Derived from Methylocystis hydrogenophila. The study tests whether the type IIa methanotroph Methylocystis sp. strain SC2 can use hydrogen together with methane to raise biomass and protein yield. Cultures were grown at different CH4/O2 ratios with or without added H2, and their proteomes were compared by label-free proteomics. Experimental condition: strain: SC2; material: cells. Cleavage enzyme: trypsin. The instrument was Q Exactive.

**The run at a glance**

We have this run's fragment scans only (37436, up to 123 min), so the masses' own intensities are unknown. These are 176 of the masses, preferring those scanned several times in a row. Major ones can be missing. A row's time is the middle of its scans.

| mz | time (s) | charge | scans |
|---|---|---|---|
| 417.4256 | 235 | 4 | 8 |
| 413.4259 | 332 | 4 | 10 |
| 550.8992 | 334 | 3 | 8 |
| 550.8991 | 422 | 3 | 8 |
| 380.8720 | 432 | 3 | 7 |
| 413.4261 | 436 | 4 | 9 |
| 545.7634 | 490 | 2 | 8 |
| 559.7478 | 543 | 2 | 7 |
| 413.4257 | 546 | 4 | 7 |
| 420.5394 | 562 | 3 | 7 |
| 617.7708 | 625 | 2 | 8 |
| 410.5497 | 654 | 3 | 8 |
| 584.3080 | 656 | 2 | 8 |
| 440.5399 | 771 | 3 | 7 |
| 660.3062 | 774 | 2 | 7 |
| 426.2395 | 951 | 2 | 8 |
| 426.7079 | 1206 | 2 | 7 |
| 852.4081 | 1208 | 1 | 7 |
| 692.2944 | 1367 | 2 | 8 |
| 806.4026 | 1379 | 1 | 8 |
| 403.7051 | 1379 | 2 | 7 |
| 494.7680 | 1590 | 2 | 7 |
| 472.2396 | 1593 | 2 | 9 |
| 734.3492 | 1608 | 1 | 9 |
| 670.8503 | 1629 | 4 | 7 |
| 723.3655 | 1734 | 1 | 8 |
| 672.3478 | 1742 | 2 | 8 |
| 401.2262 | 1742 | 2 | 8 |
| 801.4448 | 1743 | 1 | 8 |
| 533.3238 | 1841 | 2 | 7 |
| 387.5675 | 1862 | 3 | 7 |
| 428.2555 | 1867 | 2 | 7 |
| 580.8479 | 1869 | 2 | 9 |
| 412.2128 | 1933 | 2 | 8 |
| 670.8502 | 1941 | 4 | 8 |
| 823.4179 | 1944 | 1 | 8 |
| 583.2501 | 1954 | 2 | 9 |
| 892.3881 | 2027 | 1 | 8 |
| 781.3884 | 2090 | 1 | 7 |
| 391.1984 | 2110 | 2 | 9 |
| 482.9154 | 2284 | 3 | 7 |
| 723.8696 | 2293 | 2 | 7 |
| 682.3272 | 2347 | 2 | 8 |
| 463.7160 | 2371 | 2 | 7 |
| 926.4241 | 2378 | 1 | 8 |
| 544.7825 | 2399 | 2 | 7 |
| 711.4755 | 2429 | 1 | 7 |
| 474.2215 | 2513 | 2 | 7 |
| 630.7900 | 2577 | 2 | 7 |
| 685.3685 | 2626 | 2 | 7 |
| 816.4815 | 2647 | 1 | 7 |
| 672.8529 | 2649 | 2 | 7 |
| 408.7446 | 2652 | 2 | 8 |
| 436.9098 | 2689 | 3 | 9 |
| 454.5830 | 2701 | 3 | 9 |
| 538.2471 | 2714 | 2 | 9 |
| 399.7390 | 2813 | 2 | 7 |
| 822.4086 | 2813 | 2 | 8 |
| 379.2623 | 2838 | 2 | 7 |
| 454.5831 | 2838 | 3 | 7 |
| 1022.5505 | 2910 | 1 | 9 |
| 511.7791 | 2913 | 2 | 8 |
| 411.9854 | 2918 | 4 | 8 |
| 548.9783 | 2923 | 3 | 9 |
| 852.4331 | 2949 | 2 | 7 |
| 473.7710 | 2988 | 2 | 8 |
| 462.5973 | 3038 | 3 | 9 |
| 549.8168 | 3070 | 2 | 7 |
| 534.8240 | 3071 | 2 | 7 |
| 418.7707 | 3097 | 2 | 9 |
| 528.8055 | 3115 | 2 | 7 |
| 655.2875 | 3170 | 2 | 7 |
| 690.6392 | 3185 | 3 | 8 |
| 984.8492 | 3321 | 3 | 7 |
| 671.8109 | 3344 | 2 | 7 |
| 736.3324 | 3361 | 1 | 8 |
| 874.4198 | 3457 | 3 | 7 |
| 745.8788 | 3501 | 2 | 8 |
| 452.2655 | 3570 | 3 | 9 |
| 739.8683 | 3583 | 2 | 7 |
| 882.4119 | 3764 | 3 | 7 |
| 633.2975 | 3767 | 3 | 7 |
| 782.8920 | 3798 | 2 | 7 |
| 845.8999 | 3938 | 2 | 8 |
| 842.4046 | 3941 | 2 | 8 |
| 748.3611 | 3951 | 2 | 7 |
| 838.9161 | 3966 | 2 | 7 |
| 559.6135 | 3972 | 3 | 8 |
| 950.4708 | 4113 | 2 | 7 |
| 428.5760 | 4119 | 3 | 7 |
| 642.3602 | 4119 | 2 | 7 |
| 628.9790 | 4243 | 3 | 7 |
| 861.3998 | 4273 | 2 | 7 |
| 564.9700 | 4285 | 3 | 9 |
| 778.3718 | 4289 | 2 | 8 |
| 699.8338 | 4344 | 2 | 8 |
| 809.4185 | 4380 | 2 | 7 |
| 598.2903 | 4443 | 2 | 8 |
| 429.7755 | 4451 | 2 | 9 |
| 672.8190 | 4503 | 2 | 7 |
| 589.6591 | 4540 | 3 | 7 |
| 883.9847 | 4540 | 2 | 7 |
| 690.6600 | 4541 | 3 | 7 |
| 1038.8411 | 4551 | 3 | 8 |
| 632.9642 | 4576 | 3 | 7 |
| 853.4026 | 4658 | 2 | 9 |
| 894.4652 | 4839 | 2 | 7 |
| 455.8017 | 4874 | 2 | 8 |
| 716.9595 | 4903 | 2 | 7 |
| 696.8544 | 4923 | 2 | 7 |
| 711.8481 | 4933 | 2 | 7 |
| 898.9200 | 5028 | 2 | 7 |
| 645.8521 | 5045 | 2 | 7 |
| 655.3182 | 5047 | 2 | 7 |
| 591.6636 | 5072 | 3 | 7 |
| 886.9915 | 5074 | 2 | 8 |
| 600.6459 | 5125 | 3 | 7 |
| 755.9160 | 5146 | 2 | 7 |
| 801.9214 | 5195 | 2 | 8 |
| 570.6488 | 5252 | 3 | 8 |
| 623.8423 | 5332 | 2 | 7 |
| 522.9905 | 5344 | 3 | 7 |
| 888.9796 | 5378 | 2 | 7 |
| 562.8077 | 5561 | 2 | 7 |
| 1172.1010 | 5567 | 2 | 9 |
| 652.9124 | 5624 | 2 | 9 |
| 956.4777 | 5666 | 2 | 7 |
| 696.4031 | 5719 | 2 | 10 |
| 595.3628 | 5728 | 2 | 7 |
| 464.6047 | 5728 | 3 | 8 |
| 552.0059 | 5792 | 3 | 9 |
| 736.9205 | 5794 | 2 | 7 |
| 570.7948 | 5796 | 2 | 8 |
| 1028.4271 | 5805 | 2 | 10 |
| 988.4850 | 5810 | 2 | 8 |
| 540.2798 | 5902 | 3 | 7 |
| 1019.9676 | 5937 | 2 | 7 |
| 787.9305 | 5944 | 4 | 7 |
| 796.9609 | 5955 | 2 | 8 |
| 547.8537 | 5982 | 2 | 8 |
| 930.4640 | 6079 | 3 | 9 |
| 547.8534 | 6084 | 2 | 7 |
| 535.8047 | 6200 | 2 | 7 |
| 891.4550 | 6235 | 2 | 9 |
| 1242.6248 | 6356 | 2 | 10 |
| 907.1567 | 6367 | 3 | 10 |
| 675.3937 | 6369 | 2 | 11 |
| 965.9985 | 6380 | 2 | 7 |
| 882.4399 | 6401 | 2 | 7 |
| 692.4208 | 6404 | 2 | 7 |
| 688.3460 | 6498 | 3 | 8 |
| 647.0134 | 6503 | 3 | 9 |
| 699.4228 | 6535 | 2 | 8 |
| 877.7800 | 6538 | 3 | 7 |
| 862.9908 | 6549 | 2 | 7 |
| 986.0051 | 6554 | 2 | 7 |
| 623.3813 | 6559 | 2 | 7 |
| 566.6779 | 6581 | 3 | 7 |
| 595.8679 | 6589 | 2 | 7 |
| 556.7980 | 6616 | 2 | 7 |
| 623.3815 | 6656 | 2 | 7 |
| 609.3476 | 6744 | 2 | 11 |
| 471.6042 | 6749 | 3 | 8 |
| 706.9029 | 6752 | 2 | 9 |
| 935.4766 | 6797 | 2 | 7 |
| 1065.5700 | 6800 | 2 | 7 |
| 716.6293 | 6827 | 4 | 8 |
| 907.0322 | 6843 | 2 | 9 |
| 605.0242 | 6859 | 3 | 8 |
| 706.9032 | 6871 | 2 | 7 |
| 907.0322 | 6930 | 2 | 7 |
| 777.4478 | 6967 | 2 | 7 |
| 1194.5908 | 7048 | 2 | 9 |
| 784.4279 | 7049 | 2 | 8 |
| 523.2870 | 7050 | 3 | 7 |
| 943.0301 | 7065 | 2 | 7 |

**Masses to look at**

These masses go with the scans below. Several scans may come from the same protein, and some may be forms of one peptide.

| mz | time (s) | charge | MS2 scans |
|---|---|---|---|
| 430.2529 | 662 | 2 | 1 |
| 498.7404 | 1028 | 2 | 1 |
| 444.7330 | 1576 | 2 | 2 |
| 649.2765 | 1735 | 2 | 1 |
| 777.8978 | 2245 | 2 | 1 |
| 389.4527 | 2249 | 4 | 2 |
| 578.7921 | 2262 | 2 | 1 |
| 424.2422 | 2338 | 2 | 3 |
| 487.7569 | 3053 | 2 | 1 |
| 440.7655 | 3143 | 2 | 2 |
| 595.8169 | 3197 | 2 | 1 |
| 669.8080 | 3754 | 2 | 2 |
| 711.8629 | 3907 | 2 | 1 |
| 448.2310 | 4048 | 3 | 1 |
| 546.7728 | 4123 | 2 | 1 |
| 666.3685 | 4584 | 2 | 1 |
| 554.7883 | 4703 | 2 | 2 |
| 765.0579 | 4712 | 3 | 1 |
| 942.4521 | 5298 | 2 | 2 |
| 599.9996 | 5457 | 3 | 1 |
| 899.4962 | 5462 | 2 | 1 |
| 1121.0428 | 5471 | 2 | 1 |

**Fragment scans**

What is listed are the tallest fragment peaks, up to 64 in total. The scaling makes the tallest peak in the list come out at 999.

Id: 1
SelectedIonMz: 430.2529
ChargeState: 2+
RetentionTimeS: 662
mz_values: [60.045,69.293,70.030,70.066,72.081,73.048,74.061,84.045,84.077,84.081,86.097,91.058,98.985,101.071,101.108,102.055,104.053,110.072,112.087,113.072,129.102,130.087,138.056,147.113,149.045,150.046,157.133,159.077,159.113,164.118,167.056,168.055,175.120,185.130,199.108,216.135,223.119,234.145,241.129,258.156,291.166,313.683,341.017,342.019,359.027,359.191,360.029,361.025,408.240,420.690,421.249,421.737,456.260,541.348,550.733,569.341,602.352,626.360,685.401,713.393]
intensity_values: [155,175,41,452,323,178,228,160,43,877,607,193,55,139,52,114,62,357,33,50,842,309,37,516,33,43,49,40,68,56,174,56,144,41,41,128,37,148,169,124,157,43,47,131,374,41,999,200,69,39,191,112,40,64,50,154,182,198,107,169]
Explained peaks:
147.113	y1
234.145	y2
291.166	y3
602.352	y6
258.156	b2
456.260	b4
569.341	b5
626.360	b6
313.683	b6^2
713.393	b7
129.102	y1-H2O
130.087	y1-NH3
216.135	y2-H2O
241.129	b2-NH3
74.061	a1
541.348	a5
685.401	a7
421.249	prec-H2O^2
421.737	prec-NH3^2
359.191	internal TLGS
60.045	Imm-S
70.066	Imm-P
84.081	Imm-K-NH3
86.097	Imm-L/I
101.108	Imm-K
112.087	Imm-R-NH3
Peptide matches:
1) TRPTLGSK: 99%

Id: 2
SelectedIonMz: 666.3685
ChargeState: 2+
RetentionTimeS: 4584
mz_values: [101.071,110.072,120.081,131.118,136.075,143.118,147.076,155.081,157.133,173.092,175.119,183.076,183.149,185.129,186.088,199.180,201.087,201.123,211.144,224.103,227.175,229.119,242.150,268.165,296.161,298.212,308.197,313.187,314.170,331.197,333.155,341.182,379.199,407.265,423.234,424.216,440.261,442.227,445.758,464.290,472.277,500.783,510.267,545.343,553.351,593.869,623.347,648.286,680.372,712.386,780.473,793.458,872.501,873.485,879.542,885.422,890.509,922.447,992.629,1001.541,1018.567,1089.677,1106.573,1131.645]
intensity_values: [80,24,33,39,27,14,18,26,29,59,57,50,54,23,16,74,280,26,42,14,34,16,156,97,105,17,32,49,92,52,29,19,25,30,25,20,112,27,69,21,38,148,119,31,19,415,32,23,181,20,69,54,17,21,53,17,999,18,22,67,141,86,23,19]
Explained peaks:
175.119	y1
423.234	y3
510.267	y4
623.347	y5
680.372	y6
793.458	y7
890.509	y8
445.758	y8^2
1018.567	y9
1131.645	y10
201.087	b2
314.170	b3
442.227	b4
872.501	y8-H2O
873.485	y8-NH3
1001.541	y9-NH3
500.783	y9-H2O^2
183.076	b2-H2O
296.161	b3-H2O
424.216	b4-H2O
173.092	a2
157.133	internal AI-CO
183.149	internal PI-CO
185.129	internal AI
201.123	internal IS
211.144	internal PI
242.150	internal IQ
268.165	internal PIG
313.187	internal AIQ
101.071	Imm-Q
120.081	Imm-F
Peptide matches:
1) EAIQPIGISFTR: 99%

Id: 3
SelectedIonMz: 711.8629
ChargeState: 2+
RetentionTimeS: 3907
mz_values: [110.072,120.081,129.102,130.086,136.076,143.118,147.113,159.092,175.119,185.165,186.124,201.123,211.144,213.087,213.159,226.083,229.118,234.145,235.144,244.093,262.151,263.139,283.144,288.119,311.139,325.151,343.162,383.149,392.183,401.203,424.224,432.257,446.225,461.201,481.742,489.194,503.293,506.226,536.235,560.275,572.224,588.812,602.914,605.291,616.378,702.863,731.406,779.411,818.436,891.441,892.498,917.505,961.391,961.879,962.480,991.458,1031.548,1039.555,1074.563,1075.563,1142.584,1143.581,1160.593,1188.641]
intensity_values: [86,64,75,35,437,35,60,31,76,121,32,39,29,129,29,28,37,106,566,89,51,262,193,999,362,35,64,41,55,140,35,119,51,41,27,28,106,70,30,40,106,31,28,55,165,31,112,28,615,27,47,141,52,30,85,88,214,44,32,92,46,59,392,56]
Explained peaks:
175.119	y1
262.151	y2
432.257	y4
503.293	y5
616.378	y6
731.406	y7
818.436	y8
917.505	y9
1031.548	y10
1160.593	y11
263.139	b2
392.183	b3
506.226	b4
605.291	b5
1142.584	y11-H2O
489.194	b4-NH3
235.144	a2
702.863	prec-H2O^2
201.123	internal LS
226.083	internal EN-H2O
229.118	internal VE
244.093	internal EN
325.151	internal VEN-H2O
343.162	internal VEN
136.076	Imm-Y
1143.581	y11-H2O+i
Peptide matches:
1) YVENVSDLAGLSR: 99%

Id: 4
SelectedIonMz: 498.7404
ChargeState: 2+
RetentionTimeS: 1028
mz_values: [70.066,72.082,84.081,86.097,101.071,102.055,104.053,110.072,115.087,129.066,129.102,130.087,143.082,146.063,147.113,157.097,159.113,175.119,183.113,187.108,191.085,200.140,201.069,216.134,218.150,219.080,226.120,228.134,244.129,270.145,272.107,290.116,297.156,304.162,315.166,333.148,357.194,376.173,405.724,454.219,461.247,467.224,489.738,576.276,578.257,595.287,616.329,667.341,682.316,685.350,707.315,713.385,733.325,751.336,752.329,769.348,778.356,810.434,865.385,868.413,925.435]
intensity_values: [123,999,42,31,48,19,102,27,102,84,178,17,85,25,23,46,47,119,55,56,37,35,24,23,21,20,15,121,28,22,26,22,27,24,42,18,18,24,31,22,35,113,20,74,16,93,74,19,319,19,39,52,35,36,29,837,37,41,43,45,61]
Explained peaks:
175.119	y1
304.162	y2
467.224	y3
595.287	y4
682.316	y5
769.348	y6
868.413	y7
925.435	y8
129.066	b2
228.134	b3
315.166	b4
578.257	y4-NH3
333.148	y5-NH3^2
751.336	y6-H2O
376.173	y6-H2O^2
454.219	y8-H2O^2
297.156	b4-H2O
101.071	a2
200.140	a3
489.738	prec-H2O^2
129.102	internal GV-CO
157.097	internal GV
159.113	internal VS-CO
187.108	internal VS
226.120	internal GVS-H2O
244.129	internal GVS
72.082	Imm-V
102.055	Imm-E
Peptide matches:
1) AGVSSQYER: 99%

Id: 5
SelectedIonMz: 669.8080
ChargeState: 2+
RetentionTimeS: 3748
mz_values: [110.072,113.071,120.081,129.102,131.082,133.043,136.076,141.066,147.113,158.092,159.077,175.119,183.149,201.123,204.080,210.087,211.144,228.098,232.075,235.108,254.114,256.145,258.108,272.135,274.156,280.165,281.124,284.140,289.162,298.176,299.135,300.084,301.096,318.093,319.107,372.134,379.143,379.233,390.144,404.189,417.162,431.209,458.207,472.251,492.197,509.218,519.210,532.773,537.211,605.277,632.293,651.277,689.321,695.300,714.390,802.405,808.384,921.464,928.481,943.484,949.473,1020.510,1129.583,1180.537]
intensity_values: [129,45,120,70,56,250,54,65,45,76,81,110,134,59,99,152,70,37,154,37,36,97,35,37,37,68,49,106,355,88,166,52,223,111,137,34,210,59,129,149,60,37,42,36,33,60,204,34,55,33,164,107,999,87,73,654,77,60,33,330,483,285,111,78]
Explained peaks:
175.119	y1
404.189	y3
519.210	y4
632.293	y5
689.321	y6
802.405	y7
949.473	y8
1020.510	y9
1180.537	y10
159.077	b2
319.107	b3
390.144	b4
537.211	b5
158.092	y1-NH3
272.135	y2-H2O
141.066	b2-H2O
301.096	b3-H2O
372.134	b4-H2O
131.082	a2
509.218	a5
204.080	internal C[Carbamidomethyl]A-CO
232.075	internal C[Carbamidomethyl]A
379.143	internal C[Carbamidomethyl]AF
120.081	Imm-F
133.043	Imm-C(cam)
Peptide matches:
1) GTC[Carbamidomethyl]AFLGLDNDR: 90%
2) GTC[Carbamidomethyl]AFLGLDDNR: 5%

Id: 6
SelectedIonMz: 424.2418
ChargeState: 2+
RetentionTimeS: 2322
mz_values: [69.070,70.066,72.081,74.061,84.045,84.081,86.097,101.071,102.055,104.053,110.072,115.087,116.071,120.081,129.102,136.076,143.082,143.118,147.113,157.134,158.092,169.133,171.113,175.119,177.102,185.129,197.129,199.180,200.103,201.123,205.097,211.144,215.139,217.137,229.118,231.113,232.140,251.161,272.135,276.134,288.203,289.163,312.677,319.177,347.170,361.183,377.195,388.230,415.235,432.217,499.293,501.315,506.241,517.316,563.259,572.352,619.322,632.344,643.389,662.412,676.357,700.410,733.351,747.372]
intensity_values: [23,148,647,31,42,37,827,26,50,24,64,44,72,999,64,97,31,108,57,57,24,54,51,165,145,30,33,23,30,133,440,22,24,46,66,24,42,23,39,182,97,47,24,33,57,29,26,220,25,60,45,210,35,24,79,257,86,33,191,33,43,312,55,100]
Explained peaks:
175.119	y1
289.163	y2
388.230	y3
501.315	y4
251.161	y4^2
572.352	y5
643.389	y6
700.410	y7
205.097	b2
276.134	b3
347.170	b4
158.092	y1-NH3
272.135	y2-NH3
177.102	a2
319.177	a4
415.235	prec-H2O^2
115.087	internal AA-CO
143.082	internal AA
157.134	internal AI-CO
185.129	internal AI
200.103	internal GAA
72.081	Imm-V
86.097	Imm-L/I
120.081	Imm-F
Peptide matches:
1) FGAAIVNR: 99%

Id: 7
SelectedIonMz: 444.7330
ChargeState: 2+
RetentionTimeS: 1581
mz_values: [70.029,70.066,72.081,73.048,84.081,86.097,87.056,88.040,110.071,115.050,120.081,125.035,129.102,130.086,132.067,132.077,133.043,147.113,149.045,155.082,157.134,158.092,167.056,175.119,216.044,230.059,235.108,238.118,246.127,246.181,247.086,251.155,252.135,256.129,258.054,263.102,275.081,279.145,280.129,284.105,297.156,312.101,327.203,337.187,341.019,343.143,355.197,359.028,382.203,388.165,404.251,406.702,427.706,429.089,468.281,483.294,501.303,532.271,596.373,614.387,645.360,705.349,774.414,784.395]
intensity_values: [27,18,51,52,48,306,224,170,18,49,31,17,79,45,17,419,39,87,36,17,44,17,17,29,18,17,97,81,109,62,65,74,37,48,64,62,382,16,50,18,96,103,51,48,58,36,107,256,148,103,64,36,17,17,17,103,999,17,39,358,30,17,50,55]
Explained peaks: no assignments
Peptide matches: not identified

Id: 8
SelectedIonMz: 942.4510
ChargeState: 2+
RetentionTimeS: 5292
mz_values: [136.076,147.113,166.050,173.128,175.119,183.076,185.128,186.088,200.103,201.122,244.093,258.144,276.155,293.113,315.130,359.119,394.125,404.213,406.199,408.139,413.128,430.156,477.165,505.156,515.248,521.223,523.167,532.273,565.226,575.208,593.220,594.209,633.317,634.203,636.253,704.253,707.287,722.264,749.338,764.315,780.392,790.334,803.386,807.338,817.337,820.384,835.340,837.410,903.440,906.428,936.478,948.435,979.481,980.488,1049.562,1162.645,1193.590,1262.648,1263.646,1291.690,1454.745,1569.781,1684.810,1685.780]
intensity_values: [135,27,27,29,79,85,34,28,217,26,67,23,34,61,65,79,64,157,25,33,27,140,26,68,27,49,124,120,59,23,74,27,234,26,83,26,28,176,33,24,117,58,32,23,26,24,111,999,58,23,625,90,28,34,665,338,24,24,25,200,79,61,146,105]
Explained peaks: no assignments
Peptide matches: no peptide assigned

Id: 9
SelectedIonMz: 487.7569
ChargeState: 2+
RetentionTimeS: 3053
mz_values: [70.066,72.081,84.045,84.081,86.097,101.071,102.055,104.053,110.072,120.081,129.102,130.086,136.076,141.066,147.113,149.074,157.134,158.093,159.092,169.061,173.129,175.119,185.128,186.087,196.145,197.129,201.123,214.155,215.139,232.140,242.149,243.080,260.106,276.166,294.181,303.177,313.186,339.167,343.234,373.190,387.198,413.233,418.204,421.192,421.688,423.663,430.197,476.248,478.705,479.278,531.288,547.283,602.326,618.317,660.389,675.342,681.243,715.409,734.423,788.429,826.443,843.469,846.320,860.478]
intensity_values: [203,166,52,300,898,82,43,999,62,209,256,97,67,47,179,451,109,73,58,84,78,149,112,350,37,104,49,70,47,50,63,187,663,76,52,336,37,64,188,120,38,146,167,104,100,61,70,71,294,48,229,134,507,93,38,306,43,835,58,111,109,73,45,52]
Explained peaks:
175.119	y1
232.140	y2
303.177	y3
418.204	y4
531.288	y5
602.326	y6
715.409	y7
843.469	y8
260.106	b2
373.190	b3
158.093	y1-NH3
826.443	y8-NH3
413.233	y8-H2O^2
243.080	b2-NH3
157.134	internal LA-CO
185.128	internal LA
214.155	internal QL-CO
242.149	internal QL
313.186	internal QLA
84.045	Imm-Q-NH3
86.097	Imm-L/I
101.071	Imm-Q
104.053	Imm-M
Peptide matches:
1) MQLALDAGR: 99%

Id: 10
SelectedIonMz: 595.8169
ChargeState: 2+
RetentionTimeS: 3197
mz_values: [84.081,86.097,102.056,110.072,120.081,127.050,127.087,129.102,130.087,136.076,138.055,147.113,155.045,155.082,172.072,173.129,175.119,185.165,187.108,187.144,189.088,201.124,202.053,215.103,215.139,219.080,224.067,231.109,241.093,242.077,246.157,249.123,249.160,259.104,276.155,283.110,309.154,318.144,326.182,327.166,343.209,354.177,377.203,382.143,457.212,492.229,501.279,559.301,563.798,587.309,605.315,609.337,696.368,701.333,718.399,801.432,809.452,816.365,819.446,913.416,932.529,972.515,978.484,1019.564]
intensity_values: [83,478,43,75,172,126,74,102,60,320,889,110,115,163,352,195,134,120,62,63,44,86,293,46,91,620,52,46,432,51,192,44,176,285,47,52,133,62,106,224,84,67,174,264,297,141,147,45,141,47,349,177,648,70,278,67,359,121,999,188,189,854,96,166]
Explained peaks: no assignments
Peptide matches: no peptide assigned

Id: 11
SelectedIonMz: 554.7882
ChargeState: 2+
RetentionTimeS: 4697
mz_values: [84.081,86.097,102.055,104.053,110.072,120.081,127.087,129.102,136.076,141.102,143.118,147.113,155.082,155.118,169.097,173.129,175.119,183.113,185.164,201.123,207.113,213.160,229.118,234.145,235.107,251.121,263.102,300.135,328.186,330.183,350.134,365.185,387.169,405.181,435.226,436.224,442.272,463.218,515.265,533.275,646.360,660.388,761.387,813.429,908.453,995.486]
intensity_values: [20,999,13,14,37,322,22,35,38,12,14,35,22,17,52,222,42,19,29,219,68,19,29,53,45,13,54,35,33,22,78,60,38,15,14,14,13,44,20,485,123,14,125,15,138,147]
Explained peaks:
147.113	y1
234.145	y2
365.185	y3
436.224	y4
533.275	y5
646.360	y6
761.387	y7
908.453	y8
995.486	y9
201.123	b2
463.218	b4
129.102	y1-H2O
515.265	y5-H2O
183.113	b2-H2O
330.183	b3-H2O
173.129	a2
435.226	a4
141.102	internal PA-CO
169.097	internal PA
207.113	internal SF-CO
229.118	internal DI
235.107	internal SF
263.102	internal FD
300.135	internal PAM
350.134	internal SFD
387.169	internal PAMS
84.081	Imm-K-NH3
86.097	Imm-L/I
104.053	Imm-M
120.081	Imm-F
Peptide matches:
1) ISFDIPAMSK: 99%

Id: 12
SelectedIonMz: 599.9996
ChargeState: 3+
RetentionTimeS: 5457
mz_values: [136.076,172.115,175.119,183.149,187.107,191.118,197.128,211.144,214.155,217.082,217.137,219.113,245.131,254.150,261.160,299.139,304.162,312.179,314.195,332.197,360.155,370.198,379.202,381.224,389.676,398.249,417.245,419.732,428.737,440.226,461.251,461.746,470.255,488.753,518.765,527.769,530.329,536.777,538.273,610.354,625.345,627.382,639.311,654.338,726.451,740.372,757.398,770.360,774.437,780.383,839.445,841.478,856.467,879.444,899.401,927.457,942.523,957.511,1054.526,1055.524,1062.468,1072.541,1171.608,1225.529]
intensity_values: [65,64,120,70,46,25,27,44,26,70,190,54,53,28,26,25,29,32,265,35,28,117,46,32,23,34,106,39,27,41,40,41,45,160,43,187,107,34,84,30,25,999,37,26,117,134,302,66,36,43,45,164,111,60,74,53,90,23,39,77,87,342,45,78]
Explained peaks:
175.119	y1
304.162	y2
417.245	y3
530.329	y4
627.382	y5
314.195	y5^2
726.451	y6
841.478	y7
942.523	y8
398.249	b3
757.398	b6
379.202	b6^2
856.467	b7
428.737	b7^2
957.511	b8
1072.541	b9
536.777	b9^2
1171.608	b10
610.354	y5-NH3
381.224	b3-NH3
191.118	b3-NH3^2
625.345	b5-NH3
740.372	b6-NH3
370.198	b6-H2O^2
839.445	b7-NH3
419.732	b7-H2O^2
470.255	b8-H2O^2
1054.526	b9-H2O
1055.524	b9-NH3
527.769	b9-H2O^2
214.155	a2
183.149	internal PL-CO
197.128	internal VP
211.144	internal PL
217.082	internal TD
360.155	internal PFD
Peptide matches:
1) QLRPFDVTDVPLLER: 99%

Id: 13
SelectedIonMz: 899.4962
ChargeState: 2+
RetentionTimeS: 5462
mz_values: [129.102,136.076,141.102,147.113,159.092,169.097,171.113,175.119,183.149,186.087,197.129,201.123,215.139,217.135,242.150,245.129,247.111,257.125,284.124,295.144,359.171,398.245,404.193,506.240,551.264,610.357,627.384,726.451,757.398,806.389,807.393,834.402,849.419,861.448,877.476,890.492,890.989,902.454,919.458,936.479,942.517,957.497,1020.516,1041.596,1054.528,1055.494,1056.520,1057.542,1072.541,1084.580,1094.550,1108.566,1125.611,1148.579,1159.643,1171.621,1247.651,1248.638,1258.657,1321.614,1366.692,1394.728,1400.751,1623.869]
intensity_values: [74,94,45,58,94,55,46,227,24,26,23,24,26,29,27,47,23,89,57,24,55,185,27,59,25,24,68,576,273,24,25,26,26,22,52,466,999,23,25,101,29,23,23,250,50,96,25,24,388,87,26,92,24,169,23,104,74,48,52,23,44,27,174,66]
Same neutral mass as scan 12, in a different charge state and at about the same time. Recurring here: scan 12's b3, b6, b9, b10, y1, y5, y6 and y8.
Explained peaks:
175.119	y1
627.384	y5
726.451	y6
942.517	y8
1041.596	y9
1400.751	y12
242.150	b2
398.245	b3
757.398	b6
1072.541	b9
1171.621	b10
1623.869	b14
610.357	y5-NH3
1054.528	b9-H2O
890.492	prec-H2O^2
890.989	prec-NH3^2
197.129	internal VP
201.123	internal VT
217.135	internal PF-CO
245.129	internal PF
Peptide matches:
1) QLRPFDVTDVPLLER: 99%

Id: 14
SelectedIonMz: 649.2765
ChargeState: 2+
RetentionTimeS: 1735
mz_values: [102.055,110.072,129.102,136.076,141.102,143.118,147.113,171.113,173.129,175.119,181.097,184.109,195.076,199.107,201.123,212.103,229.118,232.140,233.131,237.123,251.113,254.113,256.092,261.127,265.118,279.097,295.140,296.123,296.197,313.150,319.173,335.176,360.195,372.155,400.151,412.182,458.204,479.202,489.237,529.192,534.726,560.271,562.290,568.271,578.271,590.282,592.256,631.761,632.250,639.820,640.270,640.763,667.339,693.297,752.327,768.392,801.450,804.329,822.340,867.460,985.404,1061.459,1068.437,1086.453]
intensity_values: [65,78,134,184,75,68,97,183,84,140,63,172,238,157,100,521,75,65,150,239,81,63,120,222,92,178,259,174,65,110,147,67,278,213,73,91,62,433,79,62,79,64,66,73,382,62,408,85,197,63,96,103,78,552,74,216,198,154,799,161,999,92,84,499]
Explained peaks:
175.119	y1
232.140	y2
319.173	y3
479.202	y4
578.271	y5
693.297	y6
822.340	y7
985.404	y8
1086.453	y9
592.256	y10^2
212.103	b2
313.150	b3
804.329	y7-H2O
1068.437	y9-H2O
534.726	y9-H2O^2
195.076	b2-NH3
295.140	b3-H2O
296.123	b3-NH3
458.204	b4-H2O
184.109	a2
640.270	prec-H2O^2
640.763	prec-NH3^2
171.113	internal PT-CO
181.097	internal PT-H2O
199.107	internal PT
237.123	internal TY-CO
265.118	internal TY
102.055	Imm-E
136.076	Imm-Y
Peptide matches:
1) NPTYEDVC[Carbamidomethyl]SGR: 99%

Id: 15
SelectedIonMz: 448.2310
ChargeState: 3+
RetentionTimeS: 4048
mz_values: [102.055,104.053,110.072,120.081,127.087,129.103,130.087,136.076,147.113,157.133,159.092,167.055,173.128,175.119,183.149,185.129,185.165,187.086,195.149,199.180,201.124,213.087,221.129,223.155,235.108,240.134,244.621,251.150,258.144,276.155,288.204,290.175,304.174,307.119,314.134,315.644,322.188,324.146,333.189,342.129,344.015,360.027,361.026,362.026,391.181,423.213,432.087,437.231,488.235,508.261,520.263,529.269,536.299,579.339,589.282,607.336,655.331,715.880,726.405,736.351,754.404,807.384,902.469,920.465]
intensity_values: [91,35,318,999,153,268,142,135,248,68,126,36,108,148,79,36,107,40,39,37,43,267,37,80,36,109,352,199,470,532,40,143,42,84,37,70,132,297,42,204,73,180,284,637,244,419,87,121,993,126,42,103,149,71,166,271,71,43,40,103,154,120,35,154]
Explained peaks:
147.113	y1
276.155	y2
391.181	y3
488.235	y4
244.621	y4^2
589.282	y5
736.351	y6
807.384	y7
920.465	y8
529.269	y9^2
423.213	b3
536.299	b4
607.336	b5
304.174	b5^2
754.404	b6
129.103	y1-H2O
130.087	y1-NH3
258.144	y2-H2O
902.469	y8-H2O
520.263	y9-H2O^2
579.339	a5
726.405	a6
157.133	internal LA-CO
185.129	internal LA
213.087	internal PD
223.155	internal HL-CO
251.150	internal HL
314.134	internal TPD
322.188	internal HLA
324.146	internal WH
342.129	internal PDE
437.231	internal WHL
102.055	Imm-E
110.072	Imm-H
120.081	Imm-F
159.092	Imm-W
Peptide matches:
1) VWHLAFTPDEK: 99%

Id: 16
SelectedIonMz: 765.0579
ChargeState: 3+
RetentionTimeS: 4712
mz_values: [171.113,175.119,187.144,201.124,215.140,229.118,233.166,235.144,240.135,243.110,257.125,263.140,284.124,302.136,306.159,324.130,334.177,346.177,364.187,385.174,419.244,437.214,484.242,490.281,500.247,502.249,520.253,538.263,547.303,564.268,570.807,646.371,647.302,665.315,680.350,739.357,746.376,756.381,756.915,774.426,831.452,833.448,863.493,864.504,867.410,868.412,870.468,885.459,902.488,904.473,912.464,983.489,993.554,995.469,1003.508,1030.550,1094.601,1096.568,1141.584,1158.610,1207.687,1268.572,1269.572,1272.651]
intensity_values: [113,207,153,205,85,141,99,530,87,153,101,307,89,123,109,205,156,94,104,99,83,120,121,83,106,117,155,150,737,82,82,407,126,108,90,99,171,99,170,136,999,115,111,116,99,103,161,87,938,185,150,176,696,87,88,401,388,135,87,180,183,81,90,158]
Explained peaks:
175.119	y1
306.159	y2
419.244	y3
490.281	y4
547.303	y5
646.371	y6
774.426	y7
831.452	y8
902.488	y9
1030.550	y10
1158.610	y11
1272.651	y12
263.140	b2
364.187	b3
564.268	b5
665.315	b6
885.459	y9-NH3
1141.584	y11-NH3
346.177	b3-H2O
647.302	b6-H2O
746.376	b7-H2O
1003.508	b10-H2O
235.144	a2
171.113	internal VA
201.124	internal VT
243.110	internal NQ
257.125	internal QQ
284.124	internal TAE-H2O
302.136	internal TAE
Peptide matches:
1) YVTAETVASVNQQAGQVGALMR: 99%

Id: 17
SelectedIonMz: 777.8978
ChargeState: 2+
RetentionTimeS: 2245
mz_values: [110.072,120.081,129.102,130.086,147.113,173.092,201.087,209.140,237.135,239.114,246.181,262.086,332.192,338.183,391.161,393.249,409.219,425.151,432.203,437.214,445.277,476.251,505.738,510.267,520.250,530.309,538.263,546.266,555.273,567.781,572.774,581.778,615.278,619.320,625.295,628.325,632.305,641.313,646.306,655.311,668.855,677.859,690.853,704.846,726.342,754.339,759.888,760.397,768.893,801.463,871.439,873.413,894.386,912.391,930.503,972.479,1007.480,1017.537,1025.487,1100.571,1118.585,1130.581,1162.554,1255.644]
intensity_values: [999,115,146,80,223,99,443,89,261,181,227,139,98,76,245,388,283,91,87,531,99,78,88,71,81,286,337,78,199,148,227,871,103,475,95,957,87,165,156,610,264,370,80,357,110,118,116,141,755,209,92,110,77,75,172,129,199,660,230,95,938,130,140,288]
Explained peaks:
147.113	y1
246.181	y2
393.249	y3
530.309	y4
801.463	y7
930.503	y8
1017.537	y9
1118.585	y10
1255.644	y11
628.325	y11^2
677.859	y12^2
201.087	b2
437.214	b4
538.263	b5
625.295	b6
754.339	b7
1025.487	b10
1162.554	b11
581.778	b11^2
655.311	b12^2
704.846	b13^2
129.102	y1-H2O
130.086	y1-NH3
1100.571	y10-H2O
619.320	y11-H2O^2
668.855	y12-H2O^2
520.250	b5-H2O
1007.480	b10-H2O
572.774	b11-H2O^2
646.306	b12-H2O^2
173.092	a2
409.219	a4
510.267	a5
726.342	a7
768.893	prec-H2O^2
209.140	internal VH-CO
237.135	internal VH
239.114	internal HT
338.183	internal VHT
110.072	Imm-H
120.081	Imm-F
Peptide matches:
1) AEVHTSEGTLHFVK: 99%

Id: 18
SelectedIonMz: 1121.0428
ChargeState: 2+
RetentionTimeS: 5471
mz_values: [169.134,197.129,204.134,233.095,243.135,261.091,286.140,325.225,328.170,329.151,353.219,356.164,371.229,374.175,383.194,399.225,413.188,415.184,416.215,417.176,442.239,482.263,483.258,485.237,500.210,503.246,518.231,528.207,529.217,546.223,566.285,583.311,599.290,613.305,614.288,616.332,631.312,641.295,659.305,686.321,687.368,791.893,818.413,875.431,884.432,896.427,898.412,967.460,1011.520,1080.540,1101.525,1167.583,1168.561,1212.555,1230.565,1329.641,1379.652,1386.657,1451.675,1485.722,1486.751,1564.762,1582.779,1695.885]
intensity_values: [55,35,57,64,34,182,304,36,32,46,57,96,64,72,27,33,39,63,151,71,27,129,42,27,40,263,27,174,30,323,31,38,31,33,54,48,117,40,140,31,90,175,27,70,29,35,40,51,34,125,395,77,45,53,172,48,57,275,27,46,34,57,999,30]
Explained peaks:
204.134	y2
416.215	y4
503.246	y5
616.332	y6
687.368	y7
818.413	y8
875.431	y9
1101.525	y11
1230.565	y12
1329.641	y13
1386.657	y14
1485.722	y15
1582.779	y16
791.893	y16^2
261.091	b2
374.175	b3
546.223	b5
659.305	b6
1011.520	b10
485.237	y5-H2O
1212.555	y12-H2O
1564.762	y16-H2O
356.164	b3-H2O
413.188	b4-H2O
641.295	b6-H2O
233.095	a2
518.231	a5
631.312	a6
169.134	internal PV-CO
197.129	internal PV
286.140	internal IGD
353.219	internal PVGV
383.194	internal GDIP
399.225	internal IGDI
482.263	internal PVGVE
599.290	internal PEGMAI
Peptide matches:
1) EMIGDIPVGVEPEGMAISPDGK: 99%

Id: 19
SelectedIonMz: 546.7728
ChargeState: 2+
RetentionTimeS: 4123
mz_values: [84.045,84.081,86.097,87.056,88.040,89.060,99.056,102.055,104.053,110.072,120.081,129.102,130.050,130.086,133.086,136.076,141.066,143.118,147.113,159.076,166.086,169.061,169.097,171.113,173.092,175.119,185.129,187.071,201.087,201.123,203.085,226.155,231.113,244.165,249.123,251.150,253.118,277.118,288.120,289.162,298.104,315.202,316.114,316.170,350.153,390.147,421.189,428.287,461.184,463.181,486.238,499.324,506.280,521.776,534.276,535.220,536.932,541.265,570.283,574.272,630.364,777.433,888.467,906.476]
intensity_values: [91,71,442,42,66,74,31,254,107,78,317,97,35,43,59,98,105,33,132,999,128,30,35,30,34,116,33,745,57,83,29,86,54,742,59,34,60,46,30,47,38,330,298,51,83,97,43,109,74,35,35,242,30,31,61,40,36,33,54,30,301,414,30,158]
Explained peaks:
147.113	y1
244.165	y2
315.202	y3
428.287	y4
499.324	y5
630.364	y6
777.433	y7
906.476	y8
187.071	b2
316.114	b3
463.181	b4
129.102	y1-H2O
130.086	y1-NH3
226.155	y2-H2O
888.467	y8-H2O
169.061	b2-H2O
298.104	b3-H2O
88.040	a1
159.076	a2
288.120	a3
169.097	internal AP
173.092	internal AE-CO
185.129	internal AL
201.087	internal AE
203.085	internal MA
249.123	internal EF-CO
277.118	internal EF
316.170	internal MAL
350.153	internal FMA
84.045	Imm-E-H2O
84.081	Imm-K-NH3
86.097	Imm-L/I
102.055	Imm-E
104.053	Imm-M
120.081	Imm-F
Peptide matches:
1) DAEFMALAPK: 99%

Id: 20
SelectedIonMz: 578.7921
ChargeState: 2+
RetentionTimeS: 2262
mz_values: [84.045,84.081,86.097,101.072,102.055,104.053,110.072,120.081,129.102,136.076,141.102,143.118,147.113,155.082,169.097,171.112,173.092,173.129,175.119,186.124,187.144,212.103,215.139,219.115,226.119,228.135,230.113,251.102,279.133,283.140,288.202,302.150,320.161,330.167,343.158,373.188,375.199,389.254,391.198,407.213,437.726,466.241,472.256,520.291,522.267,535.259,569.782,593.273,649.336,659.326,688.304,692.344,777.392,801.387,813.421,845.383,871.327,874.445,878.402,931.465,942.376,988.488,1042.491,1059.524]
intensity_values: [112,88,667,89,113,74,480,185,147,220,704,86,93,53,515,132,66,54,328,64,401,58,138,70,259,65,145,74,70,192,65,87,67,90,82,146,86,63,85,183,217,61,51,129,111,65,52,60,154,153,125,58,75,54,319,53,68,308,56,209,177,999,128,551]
Explained peaks:
175.119	y1
288.202	y2
389.254	y3
520.291	y4
649.336	y5
777.392	y6
874.445	y7
437.726	y7^2
931.465	y8
466.241	y8^2
988.488	y9
1059.524	y10
169.097	b2
226.119	b3
283.140	b4
1042.491	y10-NH3
141.102	a2
569.782	prec-H2O^2
155.082	internal GP
187.144	internal TL-CO
212.103	internal GGP
215.139	internal TL
84.045	Imm-E-H2O
86.097	Imm-L/I
101.072	Imm-Q
102.055	Imm-E
104.053	Imm-M
Peptide matches:
1) PAGGPQEMTLR: 99%

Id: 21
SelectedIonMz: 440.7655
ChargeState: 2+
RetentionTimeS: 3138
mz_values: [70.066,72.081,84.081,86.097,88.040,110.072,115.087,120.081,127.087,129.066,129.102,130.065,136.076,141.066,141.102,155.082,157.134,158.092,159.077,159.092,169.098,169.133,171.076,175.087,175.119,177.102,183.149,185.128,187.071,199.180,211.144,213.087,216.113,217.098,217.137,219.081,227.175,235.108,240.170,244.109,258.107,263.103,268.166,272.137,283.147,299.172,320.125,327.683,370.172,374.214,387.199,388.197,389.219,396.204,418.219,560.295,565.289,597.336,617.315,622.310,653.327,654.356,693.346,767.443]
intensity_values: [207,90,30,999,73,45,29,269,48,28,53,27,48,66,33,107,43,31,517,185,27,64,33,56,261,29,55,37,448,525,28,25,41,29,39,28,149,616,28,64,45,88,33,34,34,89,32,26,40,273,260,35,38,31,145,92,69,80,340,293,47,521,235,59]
Explained peaks:
175.119	y1
387.199	y3
597.336	y5
299.172	y5^2
654.356	y6
327.683	y6^2
767.443	y7
227.175	b2
158.092	y1-NH3
272.137	y2-H2O
370.172	y3-NH3
199.180	a2
268.166	internal LGP
70.066	Imm-P
86.097	Imm-L/I
88.040	Imm-D
Peptide matches:
1) LLGPIPDR: 98%

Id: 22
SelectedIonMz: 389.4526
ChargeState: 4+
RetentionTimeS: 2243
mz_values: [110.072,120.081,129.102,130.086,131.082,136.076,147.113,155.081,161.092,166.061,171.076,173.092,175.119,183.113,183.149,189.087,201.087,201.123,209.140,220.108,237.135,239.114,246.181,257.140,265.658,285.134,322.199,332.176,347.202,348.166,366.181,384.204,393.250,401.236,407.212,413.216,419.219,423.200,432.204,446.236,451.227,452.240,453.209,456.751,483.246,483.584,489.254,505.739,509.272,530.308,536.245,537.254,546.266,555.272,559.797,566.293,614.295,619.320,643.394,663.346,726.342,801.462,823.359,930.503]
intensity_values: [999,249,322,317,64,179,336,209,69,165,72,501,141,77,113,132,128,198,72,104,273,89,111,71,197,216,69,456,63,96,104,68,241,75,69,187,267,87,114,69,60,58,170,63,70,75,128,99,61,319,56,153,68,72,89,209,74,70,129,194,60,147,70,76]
Same neutral mass as scan 17, at another charge and at about the same time. Recurring here: scan 17's b2, y1, y2, y3, y4, y7 and y8.
Explained peaks:
147.113	y1
246.181	y2
393.250	y3
530.308	y4
265.658	y4^2
643.394	y5
322.199	y5^2
801.462	y7
401.236	y7^2
930.503	y8
509.272	y9^2
559.797	y10^2
419.219	y11^3
452.240	y12^3
201.087	b2
129.102	y1-H2O
130.086	y1-NH3
456.751	y8-H2O^2
619.320	y11-H2O^2
173.092	a2
161.092	internal TS-CO
171.076	internal TS-H2O
189.087	internal TS
209.140	internal VH-CO
237.135	internal VH
239.114	internal HT
257.140	internal HF-CO
285.134	internal HF
384.204	internal HFV
110.072	Imm-H
120.081	Imm-F
Peptide matches:
1) AEVHTSEGTLHFVK: 99%

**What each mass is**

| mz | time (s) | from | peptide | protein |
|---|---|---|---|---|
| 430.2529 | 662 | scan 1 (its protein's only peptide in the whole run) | TRPTLGSK | Aminoacyl-tRNA hydrolase (A0A3G8M443) (rests on one peptide) |
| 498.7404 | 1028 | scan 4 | AGVSSQYER | L,D-transpeptidase (A0A3G8M3M6) |
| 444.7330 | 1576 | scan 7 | unassigned | - |
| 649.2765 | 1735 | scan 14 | NPTYEDVC[Carbamidomethyl]SGR | msrA |
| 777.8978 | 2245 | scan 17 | AEVHTSEGTLHFVK | Lipoprotein (A0ABX6EGD4) |
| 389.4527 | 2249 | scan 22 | AEVHTSEGTLHFVK | Lipoprotein (A0ABX6EGD4) |
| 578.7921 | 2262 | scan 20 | PAGGPQEMTLR | DUF3526 domain-containing protein (A0ABX6EHZ3) |
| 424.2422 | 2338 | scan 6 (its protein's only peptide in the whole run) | FGAAIVNR | CoxF (A0A3G8MBB9) (rests on one peptide) |
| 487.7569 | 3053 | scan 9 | MQLALDAGR | Blue-light-activated histidine kinase (A0ABX6EEZ4) |
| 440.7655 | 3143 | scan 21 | LLGPIPDR | msrA |
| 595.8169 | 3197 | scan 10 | unassigned | - |
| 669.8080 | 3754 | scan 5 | GTC[Carbamidomethyl]AFLGLDNDR | Lipoprotein (A0ABX6EGD4) |
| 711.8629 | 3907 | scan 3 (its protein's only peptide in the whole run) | YVENVSDLAGLSR | nuoN (rests on one peptide) |
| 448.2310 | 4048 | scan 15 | VWHLAFTPDEK | YVTN family beta-propeller repeat protein (A0ABX6EL31) |
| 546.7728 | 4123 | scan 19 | DAEFMALAPK | L,D-transpeptidase (A0A3G8M3M6) |
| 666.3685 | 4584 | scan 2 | EAIQPIGISFTR | YVTN family beta-propeller repeat protein (A0ABX6EL31) |
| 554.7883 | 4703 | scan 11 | ISFDIPAMSK | a variant or close relative of YVTN family beta-propeller repeat protein (A0ABX6EL31) |
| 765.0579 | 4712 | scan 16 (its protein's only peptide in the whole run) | YVTAETVASVNQQAGQVGALMR | Secreted protein (A0ABX6EIV1) (rests on one peptide) |
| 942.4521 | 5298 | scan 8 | unassigned | - |
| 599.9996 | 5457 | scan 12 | QLRPFDVTDVPLLER | Protein-L-isoaspartate O-methyltransferase (A0A3G8M324) |
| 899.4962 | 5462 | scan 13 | QLRPFDVTDVPLLER | Protein-L-isoaspartate O-methyltransferase (A0A3G8M324) |
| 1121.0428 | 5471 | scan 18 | EMIGDIPVGVEPEGMAISPDGK | YVTN family beta-propeller repeat protein (A0ABX6EL31) |

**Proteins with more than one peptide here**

- Scans 2, 11, 15 and 18: 4 peptides of YVTN family beta-propeller repeat protein (F7D13_14915, A0ABX6EL31, Methylocystis rosea) or of its close relatives.
- Scans 4 and 19: 2 peptides of L,D-transpeptidase (EHO51_02705, A0A3G8M3M6, Methylocystis rosea). These scans cover residues 35-53 of its 203 residues.
- Scans 5, 17 and 22: 2 peptides of Lipoprotein (F7D13_03560, A0ABX6EGD4, Methylocystis rosea). These scans cover residues 95-106 and 111-124 of its 137 residues.
- Scans 14 and 21: 2 peptides of Peptide methionine sulfoxide reductase MsrA (msrA, A0ABX6EIH1, Methylocystis rosea). These scans cover residues 12-19 and 82-92 of its 215 residues.